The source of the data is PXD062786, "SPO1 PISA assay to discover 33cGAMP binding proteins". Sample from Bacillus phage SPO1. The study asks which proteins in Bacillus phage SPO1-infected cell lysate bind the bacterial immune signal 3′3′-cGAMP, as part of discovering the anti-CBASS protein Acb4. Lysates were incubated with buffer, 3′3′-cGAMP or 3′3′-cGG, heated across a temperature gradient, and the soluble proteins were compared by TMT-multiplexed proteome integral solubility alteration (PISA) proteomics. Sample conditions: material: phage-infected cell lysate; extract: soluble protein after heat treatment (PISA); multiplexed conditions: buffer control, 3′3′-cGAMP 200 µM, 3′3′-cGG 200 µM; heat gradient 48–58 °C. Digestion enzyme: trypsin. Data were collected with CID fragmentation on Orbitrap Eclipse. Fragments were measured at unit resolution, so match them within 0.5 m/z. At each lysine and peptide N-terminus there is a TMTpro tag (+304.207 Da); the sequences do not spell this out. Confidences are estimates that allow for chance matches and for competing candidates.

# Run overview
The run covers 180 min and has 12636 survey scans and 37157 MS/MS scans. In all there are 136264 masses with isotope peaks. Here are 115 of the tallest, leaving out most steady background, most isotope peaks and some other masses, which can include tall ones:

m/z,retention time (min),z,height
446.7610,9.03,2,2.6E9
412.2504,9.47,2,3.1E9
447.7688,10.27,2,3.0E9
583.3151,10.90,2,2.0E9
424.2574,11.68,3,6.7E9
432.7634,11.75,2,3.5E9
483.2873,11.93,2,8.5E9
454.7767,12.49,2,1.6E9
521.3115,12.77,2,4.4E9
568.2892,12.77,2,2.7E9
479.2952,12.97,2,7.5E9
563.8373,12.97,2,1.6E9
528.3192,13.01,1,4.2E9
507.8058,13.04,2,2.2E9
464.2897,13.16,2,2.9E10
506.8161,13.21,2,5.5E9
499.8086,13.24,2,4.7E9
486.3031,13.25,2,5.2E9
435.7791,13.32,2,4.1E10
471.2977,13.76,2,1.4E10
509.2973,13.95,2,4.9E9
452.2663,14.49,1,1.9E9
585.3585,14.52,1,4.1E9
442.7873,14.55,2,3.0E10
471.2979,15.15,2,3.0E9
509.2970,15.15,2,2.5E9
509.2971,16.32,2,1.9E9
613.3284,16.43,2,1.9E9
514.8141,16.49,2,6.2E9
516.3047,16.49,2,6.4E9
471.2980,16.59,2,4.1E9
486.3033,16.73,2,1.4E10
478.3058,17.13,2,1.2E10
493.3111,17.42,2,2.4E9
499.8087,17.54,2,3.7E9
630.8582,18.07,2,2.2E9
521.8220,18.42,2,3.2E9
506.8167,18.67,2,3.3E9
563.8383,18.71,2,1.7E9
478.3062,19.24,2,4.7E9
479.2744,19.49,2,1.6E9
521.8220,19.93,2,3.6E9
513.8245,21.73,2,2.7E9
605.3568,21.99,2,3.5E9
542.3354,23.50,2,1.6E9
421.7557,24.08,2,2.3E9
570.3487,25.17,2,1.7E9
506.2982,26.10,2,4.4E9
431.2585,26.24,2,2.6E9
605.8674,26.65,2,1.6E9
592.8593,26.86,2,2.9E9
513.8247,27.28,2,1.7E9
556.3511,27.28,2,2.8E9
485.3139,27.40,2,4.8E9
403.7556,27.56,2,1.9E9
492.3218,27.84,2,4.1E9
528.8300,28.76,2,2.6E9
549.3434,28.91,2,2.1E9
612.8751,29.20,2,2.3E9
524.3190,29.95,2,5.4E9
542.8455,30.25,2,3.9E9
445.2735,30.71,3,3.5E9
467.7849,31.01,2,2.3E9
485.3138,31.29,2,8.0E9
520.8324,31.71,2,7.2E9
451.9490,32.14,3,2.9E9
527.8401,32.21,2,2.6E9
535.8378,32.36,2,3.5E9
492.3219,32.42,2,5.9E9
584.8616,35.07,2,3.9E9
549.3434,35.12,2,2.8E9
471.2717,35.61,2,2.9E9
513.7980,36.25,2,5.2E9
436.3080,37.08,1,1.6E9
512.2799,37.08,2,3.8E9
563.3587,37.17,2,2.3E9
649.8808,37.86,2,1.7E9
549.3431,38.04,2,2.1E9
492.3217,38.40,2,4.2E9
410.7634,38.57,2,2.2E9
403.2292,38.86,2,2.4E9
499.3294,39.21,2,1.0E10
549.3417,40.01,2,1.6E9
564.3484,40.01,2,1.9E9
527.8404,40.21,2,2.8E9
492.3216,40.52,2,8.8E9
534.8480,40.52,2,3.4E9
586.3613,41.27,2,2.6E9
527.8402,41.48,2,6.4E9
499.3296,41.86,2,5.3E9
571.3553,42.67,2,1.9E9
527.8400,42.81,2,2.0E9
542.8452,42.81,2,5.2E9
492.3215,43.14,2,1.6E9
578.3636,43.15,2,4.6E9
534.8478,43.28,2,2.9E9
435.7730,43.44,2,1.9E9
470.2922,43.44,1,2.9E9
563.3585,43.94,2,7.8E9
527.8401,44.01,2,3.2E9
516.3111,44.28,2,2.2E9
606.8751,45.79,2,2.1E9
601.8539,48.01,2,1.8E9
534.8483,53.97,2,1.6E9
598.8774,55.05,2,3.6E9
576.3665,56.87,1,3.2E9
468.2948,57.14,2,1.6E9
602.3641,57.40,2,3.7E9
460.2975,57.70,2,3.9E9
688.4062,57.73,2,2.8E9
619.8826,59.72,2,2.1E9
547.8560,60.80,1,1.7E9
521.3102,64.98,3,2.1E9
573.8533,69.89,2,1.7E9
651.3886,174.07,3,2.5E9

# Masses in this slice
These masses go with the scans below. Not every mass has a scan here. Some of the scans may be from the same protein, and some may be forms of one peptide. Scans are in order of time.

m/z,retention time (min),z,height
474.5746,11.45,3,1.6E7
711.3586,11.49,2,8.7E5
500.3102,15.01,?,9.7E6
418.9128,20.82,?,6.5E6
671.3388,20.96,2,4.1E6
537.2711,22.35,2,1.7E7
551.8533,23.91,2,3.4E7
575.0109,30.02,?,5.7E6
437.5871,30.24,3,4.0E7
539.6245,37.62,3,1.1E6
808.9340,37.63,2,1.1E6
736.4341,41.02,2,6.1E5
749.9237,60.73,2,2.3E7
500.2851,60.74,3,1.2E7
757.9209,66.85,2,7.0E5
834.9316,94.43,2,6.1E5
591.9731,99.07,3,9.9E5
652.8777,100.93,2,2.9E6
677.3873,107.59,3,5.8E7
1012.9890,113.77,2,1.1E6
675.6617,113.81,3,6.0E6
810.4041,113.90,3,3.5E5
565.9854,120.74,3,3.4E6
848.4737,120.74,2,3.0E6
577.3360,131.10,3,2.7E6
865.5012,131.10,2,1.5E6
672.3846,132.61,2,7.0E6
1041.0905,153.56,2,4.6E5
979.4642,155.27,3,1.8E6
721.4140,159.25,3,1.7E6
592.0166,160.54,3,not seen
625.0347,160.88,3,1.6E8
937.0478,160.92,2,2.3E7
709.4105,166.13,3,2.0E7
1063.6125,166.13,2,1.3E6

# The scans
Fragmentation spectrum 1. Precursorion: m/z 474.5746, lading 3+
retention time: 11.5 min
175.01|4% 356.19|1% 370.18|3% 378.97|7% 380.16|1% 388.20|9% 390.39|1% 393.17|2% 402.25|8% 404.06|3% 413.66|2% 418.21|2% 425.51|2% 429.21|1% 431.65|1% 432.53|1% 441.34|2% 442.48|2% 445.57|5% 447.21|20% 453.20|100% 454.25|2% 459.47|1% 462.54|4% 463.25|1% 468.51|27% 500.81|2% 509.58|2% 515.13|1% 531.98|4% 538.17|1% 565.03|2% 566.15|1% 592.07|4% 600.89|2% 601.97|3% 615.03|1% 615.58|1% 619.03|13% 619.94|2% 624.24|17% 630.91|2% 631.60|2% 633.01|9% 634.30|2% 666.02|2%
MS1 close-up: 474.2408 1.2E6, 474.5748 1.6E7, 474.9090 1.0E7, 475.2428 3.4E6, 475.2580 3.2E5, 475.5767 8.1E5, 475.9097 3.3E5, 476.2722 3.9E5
Peak identities:
175.01  y1
402.25  b4++
404.06  y4
445.57  b5++
468.51  precursor-H2O+++
531.98  y5
565.03  b2
619.03  y6
619.94  y6 M+1
624.24  b9++
666.02  b3
Rank 1: IM(ox)THSQGGDR
Reliability: 0.99

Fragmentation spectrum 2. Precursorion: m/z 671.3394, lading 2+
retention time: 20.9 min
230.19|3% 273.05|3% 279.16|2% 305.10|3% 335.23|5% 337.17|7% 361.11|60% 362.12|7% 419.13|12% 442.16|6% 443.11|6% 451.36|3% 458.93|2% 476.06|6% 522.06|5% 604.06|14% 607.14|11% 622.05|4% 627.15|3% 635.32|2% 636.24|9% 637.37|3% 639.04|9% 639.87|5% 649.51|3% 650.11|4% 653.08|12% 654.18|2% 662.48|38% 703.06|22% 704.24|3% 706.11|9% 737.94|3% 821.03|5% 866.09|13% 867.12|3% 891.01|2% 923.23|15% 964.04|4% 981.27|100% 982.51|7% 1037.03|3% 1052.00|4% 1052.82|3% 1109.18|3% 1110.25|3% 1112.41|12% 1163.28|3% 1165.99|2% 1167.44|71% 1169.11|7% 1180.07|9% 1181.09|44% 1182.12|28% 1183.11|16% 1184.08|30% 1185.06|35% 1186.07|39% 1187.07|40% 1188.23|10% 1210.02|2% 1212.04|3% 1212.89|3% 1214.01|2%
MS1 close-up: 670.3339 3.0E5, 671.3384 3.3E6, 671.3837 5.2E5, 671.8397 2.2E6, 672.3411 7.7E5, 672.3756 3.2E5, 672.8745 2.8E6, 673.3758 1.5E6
Peak identities:
273.05  y2-NH3
361.11  y3
362.12  y3 M+1
419.13  b1
604.06  b3
622.05  y5-NH3
639.04  y5
639.87  y5 M+1
662.48  precursor-H2O++
703.06  b4
704.24  b4 M+1
866.09  y7 or b5
923.23  y8
981.27  b6
1167.44  b8
Rank 1: NGQVYDADR
Reliability: 0.99

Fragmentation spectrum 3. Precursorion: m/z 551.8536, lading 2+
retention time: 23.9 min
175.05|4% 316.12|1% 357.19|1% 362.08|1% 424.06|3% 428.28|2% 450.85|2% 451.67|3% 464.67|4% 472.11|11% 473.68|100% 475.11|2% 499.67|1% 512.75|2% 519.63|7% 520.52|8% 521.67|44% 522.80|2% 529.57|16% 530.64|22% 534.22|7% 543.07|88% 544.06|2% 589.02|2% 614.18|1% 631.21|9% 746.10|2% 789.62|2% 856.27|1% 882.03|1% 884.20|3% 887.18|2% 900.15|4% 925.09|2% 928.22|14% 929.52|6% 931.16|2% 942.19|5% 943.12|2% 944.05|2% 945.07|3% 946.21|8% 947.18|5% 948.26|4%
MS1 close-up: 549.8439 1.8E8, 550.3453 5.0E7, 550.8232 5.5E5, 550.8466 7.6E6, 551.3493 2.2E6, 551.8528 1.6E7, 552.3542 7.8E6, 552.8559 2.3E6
Peak identities:
175.05  y1
472.11  y4
543.07  precursor-H2O++
631.21  b3
928.22  b6
Rank 1: GIRPTVR
Reliability: 0.70

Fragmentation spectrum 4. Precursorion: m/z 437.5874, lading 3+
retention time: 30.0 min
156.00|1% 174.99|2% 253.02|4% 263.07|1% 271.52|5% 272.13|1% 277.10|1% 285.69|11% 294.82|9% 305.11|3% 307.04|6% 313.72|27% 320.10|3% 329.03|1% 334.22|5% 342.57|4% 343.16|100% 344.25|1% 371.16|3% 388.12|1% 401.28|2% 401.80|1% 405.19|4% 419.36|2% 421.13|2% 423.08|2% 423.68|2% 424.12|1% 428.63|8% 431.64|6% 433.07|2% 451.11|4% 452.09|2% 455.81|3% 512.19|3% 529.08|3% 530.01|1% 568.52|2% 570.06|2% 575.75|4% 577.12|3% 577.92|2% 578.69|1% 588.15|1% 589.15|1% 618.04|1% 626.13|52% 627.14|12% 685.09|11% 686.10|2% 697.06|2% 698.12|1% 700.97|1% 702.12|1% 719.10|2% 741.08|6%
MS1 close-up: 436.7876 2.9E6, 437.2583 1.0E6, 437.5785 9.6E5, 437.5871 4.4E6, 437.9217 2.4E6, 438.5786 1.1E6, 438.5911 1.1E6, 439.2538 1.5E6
Peak identities:
285.69  b2++
313.72  y5++
343.16  b3++
371.16  y6++
405.19  a1
455.81  b5++
529.08  y4
530.01  y4 M+1
568.52  b7++
626.13  y5
627.14  y5 M+1
685.09  b3
686.10  b3 M+1
741.08  y6
Rank 1: QHDPQLLR
Reliability: 0.99

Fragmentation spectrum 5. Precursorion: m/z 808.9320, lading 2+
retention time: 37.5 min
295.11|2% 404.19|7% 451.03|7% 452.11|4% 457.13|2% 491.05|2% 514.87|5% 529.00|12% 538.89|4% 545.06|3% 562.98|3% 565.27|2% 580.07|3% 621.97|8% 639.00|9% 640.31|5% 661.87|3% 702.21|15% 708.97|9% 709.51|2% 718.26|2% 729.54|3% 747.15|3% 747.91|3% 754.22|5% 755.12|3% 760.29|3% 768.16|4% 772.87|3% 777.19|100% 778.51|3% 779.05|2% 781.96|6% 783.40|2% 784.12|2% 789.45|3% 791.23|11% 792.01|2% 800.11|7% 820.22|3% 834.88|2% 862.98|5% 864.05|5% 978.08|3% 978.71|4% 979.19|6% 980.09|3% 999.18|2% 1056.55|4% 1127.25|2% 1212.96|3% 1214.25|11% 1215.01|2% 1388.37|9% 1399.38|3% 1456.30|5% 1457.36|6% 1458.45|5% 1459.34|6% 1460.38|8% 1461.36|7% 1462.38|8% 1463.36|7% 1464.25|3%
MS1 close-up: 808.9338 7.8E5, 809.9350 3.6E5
Peak identities:
404.19  b1
451.03  y1
491.05  b2
639.00  y3
754.22  y4
755.12  y4 M+1
978.08  b7
Rank 1: VSAGEDDTSK
Reliability: 0.90

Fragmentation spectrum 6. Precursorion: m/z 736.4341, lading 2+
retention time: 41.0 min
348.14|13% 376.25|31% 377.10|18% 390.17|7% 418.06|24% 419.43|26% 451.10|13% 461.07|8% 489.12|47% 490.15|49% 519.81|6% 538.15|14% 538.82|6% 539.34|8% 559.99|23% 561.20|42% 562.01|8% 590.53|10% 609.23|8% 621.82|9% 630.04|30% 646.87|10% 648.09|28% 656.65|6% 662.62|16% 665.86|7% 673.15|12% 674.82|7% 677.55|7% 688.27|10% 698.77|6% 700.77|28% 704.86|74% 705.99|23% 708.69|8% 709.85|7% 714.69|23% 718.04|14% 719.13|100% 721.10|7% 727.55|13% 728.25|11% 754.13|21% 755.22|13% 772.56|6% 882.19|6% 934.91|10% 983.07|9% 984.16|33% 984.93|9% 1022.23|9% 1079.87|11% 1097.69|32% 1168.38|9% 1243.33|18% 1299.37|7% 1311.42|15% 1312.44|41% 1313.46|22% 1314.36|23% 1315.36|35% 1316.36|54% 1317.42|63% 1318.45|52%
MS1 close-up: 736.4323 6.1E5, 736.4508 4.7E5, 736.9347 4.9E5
Peak identities:
348.14  a1
376.25  b1
451.10  y1
461.07  a2
489.12  b2
538.15  y2
727.55  precursor-H2O++
754.13  y4
755.22  y4 M+1
882.19  y5
Rank 1: AITQSESK
Reliability: 0.98

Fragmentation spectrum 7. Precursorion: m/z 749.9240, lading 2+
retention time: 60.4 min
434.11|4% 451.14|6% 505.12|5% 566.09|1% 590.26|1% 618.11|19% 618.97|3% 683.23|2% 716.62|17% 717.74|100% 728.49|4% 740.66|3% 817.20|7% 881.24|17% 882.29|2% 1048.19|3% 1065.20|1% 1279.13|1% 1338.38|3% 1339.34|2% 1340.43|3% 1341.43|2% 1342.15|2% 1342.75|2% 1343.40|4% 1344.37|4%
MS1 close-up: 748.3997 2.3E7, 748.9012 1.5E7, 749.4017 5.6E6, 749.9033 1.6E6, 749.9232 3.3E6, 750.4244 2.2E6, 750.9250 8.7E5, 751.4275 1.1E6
Peak identities:
451.14  y1
505.12  b2
566.09  y2
590.26  a3
618.11  b3
618.97  b3 M+1
740.66  precursor-H2O++
881.24  y5
882.29  y5 M+1
1048.19  b7
Rank 1: EAIPAM(ox)DK
Reliability: 0.99

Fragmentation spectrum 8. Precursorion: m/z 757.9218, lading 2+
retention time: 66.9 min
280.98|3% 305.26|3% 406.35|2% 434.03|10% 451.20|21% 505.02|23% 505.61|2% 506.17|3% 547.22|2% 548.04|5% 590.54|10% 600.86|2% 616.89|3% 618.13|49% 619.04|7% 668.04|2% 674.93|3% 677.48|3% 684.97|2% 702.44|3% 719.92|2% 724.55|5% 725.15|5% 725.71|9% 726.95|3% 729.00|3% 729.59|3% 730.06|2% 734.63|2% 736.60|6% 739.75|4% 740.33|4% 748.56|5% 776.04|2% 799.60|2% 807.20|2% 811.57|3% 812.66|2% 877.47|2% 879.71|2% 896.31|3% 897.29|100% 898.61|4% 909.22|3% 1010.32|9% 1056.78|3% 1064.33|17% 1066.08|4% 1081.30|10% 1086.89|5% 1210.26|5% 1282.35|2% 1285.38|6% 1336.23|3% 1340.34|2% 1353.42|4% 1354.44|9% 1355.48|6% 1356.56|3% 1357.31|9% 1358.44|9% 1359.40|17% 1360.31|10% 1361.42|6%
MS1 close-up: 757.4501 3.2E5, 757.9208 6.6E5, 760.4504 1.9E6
Against scan 7, the neutral mass is about 16.00 Da heavier. The peaks in common include scan 7's b2, b3 and y1. Shifted by that mass: scan 7's b7 to 1064.33, y5 to 897.29.
Peak identities:
434.03  b1
451.20  y1
505.02  b2
505.61  y6++
548.04  y2-H2O
618.13  b3
619.04  b3 M+1
897.29  y5
1010.32  y6
1064.33  b7
1081.30  y7
Rank 1: EAIPAM(diox)DK
Reliability: 0.90

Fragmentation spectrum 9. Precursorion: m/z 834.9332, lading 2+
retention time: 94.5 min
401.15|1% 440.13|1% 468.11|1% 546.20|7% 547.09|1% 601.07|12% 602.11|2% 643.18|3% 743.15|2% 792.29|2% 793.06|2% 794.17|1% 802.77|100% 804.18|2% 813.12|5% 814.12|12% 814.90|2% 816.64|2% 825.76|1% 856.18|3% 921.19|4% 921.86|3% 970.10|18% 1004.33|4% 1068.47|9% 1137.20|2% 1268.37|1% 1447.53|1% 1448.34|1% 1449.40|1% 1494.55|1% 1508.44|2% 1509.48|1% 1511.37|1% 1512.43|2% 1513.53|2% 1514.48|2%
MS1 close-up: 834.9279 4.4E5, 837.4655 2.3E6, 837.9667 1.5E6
Peak identities:
601.07  y5
602.11  y5 M+1
813.12  y7
856.18  b4
1068.47  b6
1494.55  b10
Rank 1: YM(ox)QLPDSLPER
Reliability: 0.90

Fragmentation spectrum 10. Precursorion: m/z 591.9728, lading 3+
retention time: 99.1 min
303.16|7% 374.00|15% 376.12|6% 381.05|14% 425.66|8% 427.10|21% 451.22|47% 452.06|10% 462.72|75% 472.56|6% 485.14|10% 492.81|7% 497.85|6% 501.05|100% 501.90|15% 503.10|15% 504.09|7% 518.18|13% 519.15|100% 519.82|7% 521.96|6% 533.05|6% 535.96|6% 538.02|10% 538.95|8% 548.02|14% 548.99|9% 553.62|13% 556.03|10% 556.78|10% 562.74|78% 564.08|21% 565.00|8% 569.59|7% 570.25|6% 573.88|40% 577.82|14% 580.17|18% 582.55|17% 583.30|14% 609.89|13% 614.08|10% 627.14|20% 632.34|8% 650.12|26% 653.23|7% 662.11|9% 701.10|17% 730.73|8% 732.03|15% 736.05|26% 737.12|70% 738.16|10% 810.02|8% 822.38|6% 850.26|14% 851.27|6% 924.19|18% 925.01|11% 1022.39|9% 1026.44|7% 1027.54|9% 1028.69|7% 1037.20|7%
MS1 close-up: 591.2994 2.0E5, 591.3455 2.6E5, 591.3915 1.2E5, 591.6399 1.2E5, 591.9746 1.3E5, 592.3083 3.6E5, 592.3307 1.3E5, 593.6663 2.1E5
Peak identities:
374.00  y3
425.66  y7++
462.72  b7++
503.10  y4
504.09  y4 M+1
519.15  b8++
553.62  b9-H2O++
562.74  b9++
582.55  y11++
627.14  b10-H2O++
650.12  y5
653.23  a4
737.12  y6
738.16  y6 M+1
850.26  y7
851.27  y7 M+1
924.19  b7
925.01  b7 M+1
Rank 1: YAAADGAISFEAQR
Reliability: 0.99

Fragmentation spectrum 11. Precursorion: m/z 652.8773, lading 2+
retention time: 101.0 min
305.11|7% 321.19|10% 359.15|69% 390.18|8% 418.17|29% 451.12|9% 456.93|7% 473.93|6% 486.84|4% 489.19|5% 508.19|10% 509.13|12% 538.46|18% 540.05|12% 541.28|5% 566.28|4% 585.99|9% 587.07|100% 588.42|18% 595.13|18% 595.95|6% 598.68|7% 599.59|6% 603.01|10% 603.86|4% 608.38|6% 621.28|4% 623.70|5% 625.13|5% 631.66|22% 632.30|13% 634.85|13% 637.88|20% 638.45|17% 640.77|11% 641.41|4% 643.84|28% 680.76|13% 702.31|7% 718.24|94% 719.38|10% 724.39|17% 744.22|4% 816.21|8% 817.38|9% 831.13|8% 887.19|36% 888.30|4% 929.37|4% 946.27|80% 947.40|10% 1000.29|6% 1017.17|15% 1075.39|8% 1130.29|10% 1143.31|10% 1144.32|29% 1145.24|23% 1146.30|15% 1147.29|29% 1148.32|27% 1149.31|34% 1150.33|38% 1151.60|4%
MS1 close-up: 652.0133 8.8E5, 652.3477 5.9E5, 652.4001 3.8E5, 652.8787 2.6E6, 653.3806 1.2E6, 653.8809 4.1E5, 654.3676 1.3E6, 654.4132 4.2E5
Peak identities:
359.15  y3
390.18  a1
418.17  b1
456.93  y4-NH3
473.93  y4
489.19  b2
585.99  b3-NH3
587.07  y5
603.01  b3
603.86  b3 M+1
643.84  precursor-H2O++
702.31  y6
718.24  b4
719.38  b4 M+1
816.21  y7
831.13  b5
887.19  y8
888.30  y8 M+1
929.37  b6-NH3
946.27  b6
947.40  b6 M+1
1000.29  b7-NH3
1017.17  b7
1130.29  b8
Rank 1: IANDIDAIR
Reliability: 0.99

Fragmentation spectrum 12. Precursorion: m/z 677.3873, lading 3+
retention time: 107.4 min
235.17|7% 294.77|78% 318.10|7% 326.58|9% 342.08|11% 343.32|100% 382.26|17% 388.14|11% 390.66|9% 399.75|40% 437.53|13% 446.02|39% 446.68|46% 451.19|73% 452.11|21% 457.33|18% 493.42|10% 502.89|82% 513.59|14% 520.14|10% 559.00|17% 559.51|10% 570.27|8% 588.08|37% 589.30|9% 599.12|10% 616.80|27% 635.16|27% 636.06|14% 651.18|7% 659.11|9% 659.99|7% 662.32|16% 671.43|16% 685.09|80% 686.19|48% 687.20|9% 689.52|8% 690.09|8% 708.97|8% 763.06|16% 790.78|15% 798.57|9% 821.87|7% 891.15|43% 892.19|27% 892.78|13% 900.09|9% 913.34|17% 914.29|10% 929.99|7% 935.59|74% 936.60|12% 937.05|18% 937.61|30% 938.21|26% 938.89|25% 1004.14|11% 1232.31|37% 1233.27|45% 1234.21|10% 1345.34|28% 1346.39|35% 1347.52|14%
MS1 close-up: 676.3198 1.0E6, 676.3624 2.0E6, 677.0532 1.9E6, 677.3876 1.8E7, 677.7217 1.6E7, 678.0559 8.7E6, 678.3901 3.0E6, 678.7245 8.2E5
Peak identities:
294.77  y2++
318.10  b3++
399.75  y4++
446.02  b5++
451.19  y1
452.11  y1 M+1
457.33  y5++
502.89  b6++
513.59  y6++
520.14  b2
559.00  b7++
570.27  y7++
588.08  y2
616.80  b8++
635.16  b3
636.06  b3 M+1
671.43  precursor-H2O+++
685.09  y3
763.06  b4
790.78  b11++
891.15  b5
892.19  b5 M+1
913.34  y5
914.29  y5 M+1
1004.14  b6
1232.31  b8
1345.34  b9
Rank 1: TNDQQILDLPHK
Reliability: 0.99

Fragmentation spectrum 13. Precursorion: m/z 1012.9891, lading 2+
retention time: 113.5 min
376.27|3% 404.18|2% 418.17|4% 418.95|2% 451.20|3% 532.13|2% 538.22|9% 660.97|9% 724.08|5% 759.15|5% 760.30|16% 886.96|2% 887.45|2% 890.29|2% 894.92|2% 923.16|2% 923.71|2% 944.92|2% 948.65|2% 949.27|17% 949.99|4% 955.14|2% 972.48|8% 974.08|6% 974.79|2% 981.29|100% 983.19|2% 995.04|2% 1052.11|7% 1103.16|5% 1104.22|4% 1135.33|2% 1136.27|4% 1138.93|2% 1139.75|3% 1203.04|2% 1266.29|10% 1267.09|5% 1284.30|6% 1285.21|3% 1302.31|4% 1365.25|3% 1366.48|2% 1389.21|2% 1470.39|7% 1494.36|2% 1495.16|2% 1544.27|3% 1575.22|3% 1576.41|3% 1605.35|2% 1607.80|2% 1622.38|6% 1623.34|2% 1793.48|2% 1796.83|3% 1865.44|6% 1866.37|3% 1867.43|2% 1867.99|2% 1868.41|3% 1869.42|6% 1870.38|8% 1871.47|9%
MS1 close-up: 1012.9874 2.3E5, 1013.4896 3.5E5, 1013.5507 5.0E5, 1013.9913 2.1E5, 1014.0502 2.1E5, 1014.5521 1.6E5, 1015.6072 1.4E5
Peak identities:
418.17  b1
1266.29  y9
1267.09  y9 M+1
1494.36  y11
Rank 1: ILLDM(ox)NDQYYNM(ox)R
Reliability: 0.90

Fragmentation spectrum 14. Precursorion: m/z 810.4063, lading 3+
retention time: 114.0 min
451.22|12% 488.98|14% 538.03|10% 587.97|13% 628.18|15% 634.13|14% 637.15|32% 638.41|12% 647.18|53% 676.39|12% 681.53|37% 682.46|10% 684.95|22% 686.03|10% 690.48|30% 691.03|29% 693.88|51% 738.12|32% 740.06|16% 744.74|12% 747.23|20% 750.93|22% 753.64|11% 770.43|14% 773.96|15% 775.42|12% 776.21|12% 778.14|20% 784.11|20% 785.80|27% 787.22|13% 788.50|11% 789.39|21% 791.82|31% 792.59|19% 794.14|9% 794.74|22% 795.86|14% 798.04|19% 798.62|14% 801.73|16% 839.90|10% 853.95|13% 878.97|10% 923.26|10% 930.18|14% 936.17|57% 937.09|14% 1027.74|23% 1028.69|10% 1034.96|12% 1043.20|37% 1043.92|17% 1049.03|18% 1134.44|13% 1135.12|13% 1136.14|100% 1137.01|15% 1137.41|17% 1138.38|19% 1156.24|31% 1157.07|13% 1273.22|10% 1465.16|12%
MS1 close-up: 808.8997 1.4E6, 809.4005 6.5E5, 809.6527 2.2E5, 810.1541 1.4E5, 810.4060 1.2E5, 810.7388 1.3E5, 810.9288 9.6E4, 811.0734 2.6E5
Peak identities:
488.98  y4
587.97  y5
637.15  y11++
647.18  b9++
681.53  b10-H2O++
690.48  b10++
693.88  y12++
738.12  b11-H2O++
740.06  b4
747.23  b11++
750.93  y6 or y13++
801.73  y14++
839.90  b13++
878.97  y7
936.17  y8
937.09  y8 M+1
1034.96  b16++
1043.20  b7
1136.14  y10
1137.01  y10 M+1
1138.38  b8-H2O
1156.24  b8
1157.07  b8 M+1
1273.22  y11
Rank 1: SANYSTDLHSLGQYVQEGR
Reliability: 0.99

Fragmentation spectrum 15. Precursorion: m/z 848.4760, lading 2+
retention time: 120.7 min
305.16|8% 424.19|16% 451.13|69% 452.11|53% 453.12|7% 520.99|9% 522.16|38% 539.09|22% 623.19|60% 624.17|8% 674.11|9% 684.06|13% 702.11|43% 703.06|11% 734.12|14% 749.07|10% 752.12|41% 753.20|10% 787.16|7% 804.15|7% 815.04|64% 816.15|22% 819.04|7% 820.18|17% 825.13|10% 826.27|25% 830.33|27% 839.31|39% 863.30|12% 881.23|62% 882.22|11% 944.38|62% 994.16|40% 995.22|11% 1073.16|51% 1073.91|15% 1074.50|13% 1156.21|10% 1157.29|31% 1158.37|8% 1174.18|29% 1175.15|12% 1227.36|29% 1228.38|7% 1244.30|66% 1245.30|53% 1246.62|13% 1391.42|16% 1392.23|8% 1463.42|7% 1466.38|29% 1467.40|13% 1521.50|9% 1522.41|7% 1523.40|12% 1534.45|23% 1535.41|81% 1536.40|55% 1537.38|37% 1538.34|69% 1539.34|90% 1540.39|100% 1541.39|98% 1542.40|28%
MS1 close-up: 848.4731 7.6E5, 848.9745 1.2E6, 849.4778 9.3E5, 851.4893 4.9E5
Peak identities:
451.13  y1
520.99  b2-H2O
522.16  y2
539.09  b2
623.19  y3
624.17  y3 M+1
674.11  a3
684.06  b3-H2O
702.11  b3
703.06  b3 M+1
734.12  y4-H2O
752.12  y4
753.20  y4 M+1
787.16  a4
815.04  b4
816.15  b4 M+1
839.31  precursor-H2O++
881.23  y5
882.22  y5 M+1
944.38  b5
994.16  y6
995.22  y6 M+1
1073.16  b6
1156.21  b7-H2O
1157.29  y7
1158.37  y7 M+1
1174.18  b7
1175.15  b7 M+1
1227.36  b8-H2O or y8-NH3
1244.30  y8
Rank 1: FSYIEETAK
Reliability: 0.99

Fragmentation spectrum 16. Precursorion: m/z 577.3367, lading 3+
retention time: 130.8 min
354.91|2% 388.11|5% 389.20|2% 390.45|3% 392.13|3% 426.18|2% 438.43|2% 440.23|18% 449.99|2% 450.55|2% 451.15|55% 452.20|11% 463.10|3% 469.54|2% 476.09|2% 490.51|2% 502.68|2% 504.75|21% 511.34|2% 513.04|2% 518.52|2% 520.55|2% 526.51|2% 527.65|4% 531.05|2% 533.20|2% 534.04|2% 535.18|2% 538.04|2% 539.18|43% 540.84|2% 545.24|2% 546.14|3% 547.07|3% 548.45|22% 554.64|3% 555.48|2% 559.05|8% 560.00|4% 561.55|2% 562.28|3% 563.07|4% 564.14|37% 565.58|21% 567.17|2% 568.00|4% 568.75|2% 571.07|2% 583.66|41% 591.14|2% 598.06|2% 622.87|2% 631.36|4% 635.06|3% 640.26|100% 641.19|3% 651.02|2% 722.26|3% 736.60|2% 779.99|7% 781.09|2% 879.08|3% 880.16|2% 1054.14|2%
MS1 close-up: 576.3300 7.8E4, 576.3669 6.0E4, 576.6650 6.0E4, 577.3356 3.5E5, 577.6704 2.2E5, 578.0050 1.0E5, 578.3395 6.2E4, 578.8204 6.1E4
Peak identities:
426.18  y5++
440.23  b6++
451.15  y1
504.75  b7++
539.18  b8-H2O++
548.45  b8++
564.14  y2
583.66  b9++
640.26  b10++ or y10++
722.26  y4
Rank 1: FAGAEVESALK
Reliability: 0.99

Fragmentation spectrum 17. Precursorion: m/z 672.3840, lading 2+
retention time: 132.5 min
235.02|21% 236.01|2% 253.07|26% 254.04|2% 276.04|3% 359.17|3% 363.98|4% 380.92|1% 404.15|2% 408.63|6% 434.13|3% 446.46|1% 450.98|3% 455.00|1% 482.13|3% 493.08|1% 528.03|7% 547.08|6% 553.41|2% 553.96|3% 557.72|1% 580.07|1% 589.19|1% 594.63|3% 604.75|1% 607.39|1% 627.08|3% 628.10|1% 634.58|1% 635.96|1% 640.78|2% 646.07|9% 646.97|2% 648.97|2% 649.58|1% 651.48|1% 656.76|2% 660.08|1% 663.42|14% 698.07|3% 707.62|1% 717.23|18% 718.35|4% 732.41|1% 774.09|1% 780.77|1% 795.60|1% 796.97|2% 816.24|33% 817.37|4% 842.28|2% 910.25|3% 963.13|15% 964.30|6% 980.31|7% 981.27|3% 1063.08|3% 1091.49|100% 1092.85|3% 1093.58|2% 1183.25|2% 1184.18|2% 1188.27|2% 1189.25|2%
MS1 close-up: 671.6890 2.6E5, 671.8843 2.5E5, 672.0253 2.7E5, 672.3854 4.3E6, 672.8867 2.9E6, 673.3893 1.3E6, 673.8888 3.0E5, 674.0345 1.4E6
Peak identities:
235.02  y2-H2O
253.07  y2
363.98  y3-NH3
434.13  b1
528.03  y4
547.08  b2
627.08  y5
646.07  b3
646.97  b3 M+1
663.42  precursor-H2O++
698.07  y6
717.23  b4
718.35  b4 M+1
816.24  b5
817.37  b5 M+1
910.25  y8
963.13  b6
964.30  b6 M+1
1091.49  b7
Rank 1: EIVAVFQPH
Reliability: 0.99

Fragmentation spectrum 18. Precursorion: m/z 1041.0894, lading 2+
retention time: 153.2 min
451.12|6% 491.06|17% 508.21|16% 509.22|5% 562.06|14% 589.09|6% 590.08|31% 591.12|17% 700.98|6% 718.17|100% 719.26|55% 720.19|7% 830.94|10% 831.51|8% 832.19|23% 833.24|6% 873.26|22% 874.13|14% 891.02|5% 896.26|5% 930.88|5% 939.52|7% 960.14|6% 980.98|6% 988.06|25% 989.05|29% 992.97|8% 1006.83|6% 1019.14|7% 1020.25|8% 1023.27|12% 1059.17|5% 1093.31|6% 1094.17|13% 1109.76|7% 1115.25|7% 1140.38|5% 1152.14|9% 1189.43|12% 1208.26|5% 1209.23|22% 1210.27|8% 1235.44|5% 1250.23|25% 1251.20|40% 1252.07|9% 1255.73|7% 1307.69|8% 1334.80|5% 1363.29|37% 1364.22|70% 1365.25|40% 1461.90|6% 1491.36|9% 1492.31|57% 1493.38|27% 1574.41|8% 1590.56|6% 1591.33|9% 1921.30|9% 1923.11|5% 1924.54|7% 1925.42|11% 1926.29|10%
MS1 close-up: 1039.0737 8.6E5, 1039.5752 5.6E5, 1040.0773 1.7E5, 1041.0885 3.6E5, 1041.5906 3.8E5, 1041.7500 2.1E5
Peak identities:
451.12  y1
491.06  b2
508.21  y2
509.22  y2 M+1
562.06  a3
590.08  b3
718.17  y4
719.26  y4 M+1
831.51  y5
873.26  b6
874.13  b6 M+1
988.06  b7
1093.31  y7
1250.23  b9
1363.29  b10
1491.36  y11
1590.56  y12
Rank 1: GEVPADDYVLPIGK
Reliability: 0.99

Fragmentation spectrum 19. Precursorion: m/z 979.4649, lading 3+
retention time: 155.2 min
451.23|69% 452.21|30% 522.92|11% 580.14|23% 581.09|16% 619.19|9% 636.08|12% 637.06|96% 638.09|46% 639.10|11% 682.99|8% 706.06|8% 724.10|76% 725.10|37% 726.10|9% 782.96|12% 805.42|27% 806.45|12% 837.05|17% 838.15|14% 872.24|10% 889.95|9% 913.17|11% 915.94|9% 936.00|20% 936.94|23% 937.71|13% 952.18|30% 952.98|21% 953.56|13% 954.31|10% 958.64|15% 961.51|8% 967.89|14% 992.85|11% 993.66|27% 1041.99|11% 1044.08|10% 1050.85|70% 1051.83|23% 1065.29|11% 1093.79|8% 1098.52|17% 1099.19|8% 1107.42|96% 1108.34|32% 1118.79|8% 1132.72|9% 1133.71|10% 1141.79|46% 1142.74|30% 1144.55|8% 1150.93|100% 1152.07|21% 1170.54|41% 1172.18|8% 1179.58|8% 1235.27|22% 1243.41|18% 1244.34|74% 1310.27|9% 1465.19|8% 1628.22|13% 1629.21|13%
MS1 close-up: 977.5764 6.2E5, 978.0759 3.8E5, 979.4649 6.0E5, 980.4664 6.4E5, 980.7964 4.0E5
Peak identities:
451.23  y1
580.14  y2
636.08  b3
637.06  y3
638.09  y3 M+1
724.10  y4
725.10  y4 M+1
913.17  b5
952.18  y6
952.98  y6 M+1
992.85  b14++
1050.85  b15++
1065.29  y7
1107.42  b16++
1150.93  y17++
1243.41  b19++ or y19++
Rank 1: FALM(diox)NMDGM(ox)TYDELDLSGEK
Reliability: 0.35
Alternative assignments: FALM(diox)NM(ox)DGMTYDELDLSGEK 0.25; FALMNM(diox)DGM(ox)TYDELDLSGEK 0.20
Same sequence; the site is what is uncertain.

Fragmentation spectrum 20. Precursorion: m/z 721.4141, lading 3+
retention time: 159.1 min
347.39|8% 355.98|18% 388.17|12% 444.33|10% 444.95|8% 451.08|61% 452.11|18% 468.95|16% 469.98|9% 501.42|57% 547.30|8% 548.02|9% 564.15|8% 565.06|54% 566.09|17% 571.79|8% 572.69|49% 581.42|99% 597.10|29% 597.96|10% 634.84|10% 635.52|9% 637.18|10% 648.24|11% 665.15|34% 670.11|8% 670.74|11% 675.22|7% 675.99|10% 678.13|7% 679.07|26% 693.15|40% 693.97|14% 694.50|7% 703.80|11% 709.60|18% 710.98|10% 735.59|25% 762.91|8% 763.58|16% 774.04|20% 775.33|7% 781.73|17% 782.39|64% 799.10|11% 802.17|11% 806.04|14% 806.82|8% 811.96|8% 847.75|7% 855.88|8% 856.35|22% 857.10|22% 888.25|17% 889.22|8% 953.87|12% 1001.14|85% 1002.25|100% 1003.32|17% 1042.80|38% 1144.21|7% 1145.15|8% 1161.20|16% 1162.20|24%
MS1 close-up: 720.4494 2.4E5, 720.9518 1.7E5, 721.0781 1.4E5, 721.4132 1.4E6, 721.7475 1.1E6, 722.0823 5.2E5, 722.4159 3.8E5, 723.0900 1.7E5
Peak identities:
451.08  y1
452.11  y1 M+1
501.42  b6++
565.06  y2
566.09  y2 M+1
581.42  y7++
675.22  y3-H2O
693.15  y3
693.97  y3 M+1
694.50  y9++
799.10  b11++
856.35  b12++
888.25  b5
889.22  b5 M+1
Rank 1: NIELNIPEELQNK
Reliability: 0.99

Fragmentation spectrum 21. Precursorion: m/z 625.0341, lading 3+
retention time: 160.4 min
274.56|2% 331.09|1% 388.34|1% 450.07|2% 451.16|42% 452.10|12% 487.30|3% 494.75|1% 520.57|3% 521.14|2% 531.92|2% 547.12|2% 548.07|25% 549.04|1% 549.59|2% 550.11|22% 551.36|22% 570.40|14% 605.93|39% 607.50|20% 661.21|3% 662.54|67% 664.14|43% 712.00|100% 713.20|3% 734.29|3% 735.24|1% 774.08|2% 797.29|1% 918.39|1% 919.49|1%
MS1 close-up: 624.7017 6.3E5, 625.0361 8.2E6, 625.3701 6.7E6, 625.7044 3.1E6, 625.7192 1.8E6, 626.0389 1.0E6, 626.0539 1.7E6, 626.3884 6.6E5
Peak identities:
451.16  y1
452.10  y1 M+1
520.57  b7++
550.11  y2
570.40  b8++
605.93  b9++
662.54  b10++
712.00  b11++
734.29  y4
735.24  y4 M+1
Rank 1: AYDVSEAVALVK
Reliability: 0.90

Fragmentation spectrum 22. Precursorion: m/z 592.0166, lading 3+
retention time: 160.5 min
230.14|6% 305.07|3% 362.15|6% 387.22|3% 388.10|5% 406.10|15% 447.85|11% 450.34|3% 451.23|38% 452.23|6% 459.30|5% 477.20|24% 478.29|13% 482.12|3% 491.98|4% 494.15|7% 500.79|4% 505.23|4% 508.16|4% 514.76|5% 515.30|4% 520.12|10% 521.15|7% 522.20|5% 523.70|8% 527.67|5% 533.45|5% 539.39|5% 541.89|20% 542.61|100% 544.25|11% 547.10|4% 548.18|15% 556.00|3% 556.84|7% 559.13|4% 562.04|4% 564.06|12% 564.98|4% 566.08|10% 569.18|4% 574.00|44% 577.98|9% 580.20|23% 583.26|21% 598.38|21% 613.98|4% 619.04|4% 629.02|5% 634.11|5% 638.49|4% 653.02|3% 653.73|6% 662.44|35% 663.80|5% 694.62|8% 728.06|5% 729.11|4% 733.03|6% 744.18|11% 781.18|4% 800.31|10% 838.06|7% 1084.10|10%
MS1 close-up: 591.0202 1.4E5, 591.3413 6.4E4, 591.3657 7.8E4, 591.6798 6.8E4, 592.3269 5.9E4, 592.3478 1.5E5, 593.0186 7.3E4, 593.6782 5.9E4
Peak identities: no ion series assigned
Rank 1: no reliable match

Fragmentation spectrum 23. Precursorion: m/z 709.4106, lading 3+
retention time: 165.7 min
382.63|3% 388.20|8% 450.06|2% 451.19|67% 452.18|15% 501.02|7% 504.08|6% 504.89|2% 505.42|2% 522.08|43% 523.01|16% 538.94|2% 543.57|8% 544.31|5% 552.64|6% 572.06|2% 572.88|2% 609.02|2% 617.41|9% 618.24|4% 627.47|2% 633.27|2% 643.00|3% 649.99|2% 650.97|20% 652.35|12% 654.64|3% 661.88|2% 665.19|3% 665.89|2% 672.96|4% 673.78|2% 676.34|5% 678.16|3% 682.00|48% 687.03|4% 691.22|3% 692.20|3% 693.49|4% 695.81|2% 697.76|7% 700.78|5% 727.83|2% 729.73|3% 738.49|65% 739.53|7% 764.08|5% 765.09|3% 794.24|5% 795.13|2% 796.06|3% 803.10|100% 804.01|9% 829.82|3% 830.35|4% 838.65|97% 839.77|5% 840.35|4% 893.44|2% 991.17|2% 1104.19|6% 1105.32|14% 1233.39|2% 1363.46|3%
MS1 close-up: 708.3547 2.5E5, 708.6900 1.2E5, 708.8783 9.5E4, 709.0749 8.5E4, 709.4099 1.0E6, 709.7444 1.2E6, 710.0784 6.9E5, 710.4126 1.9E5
Peak identities:
451.19  y1
452.18  y1 M+1
522.08  y2
523.01  y2 M+1
543.57  b8-H2O++
552.64  b8++
617.41  b9++
650.97  y3
682.00  b10++
738.49  b11++
764.08  y4
765.09  y4 M+1
803.10  b12++
838.65  b13++
991.17  b7
1104.19  b8
1233.39  b9
Rank 1: SILGNTTIEELEAK
Reliability: 0.99

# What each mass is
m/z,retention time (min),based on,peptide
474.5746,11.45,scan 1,IM(ox)THSQGGDR
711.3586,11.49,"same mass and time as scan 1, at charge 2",IM(ox)THSQGGDR
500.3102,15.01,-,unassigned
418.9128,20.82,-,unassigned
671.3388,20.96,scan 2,NGQVYDADR
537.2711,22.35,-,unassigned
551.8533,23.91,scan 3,GIRPTVR (uncertain)
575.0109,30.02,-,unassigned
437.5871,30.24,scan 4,QHDPQLLR
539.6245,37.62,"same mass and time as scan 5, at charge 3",VSAGEDDTSK
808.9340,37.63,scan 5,VSAGEDDTSK
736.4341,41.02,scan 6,AITQSESK
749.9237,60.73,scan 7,EAIPAM(ox)DK
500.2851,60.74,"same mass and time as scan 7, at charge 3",EAIPAM(ox)DK
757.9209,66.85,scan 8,EAIPAM(diox)DK
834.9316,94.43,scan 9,YM(ox)QLPDSLPER
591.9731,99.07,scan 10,YAAADGAISFEAQR
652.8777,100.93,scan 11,IANDIDAIR
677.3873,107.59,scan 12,TNDQQILDLPHK
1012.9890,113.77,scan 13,ILLDM(ox)NDQYYNM(ox)R
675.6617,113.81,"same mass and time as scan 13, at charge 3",ILLDM(ox)NDQYYNM(ox)R
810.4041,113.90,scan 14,SANYSTDLHSLGQYVQEGR
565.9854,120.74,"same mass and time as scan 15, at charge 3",FSYIEETAK
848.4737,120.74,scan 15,FSYIEETAK
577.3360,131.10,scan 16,FAGAEVESALK
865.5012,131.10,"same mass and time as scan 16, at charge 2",FAGAEVESALK
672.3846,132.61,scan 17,EIVAVFQPH
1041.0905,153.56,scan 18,GEVPADDYVLPIGK
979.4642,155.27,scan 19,FALM(diox)NMDGM(ox)TYDELDLSGEK (site uncertain)
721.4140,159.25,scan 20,NIELNIPEELQNK
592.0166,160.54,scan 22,unassigned
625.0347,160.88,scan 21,AYDVSEAVALVK
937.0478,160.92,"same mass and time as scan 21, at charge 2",AYDVSEAVALVK
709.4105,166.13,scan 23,SILGNTTIEELEAK
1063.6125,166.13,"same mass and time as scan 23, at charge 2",SILGNTTIEELEAK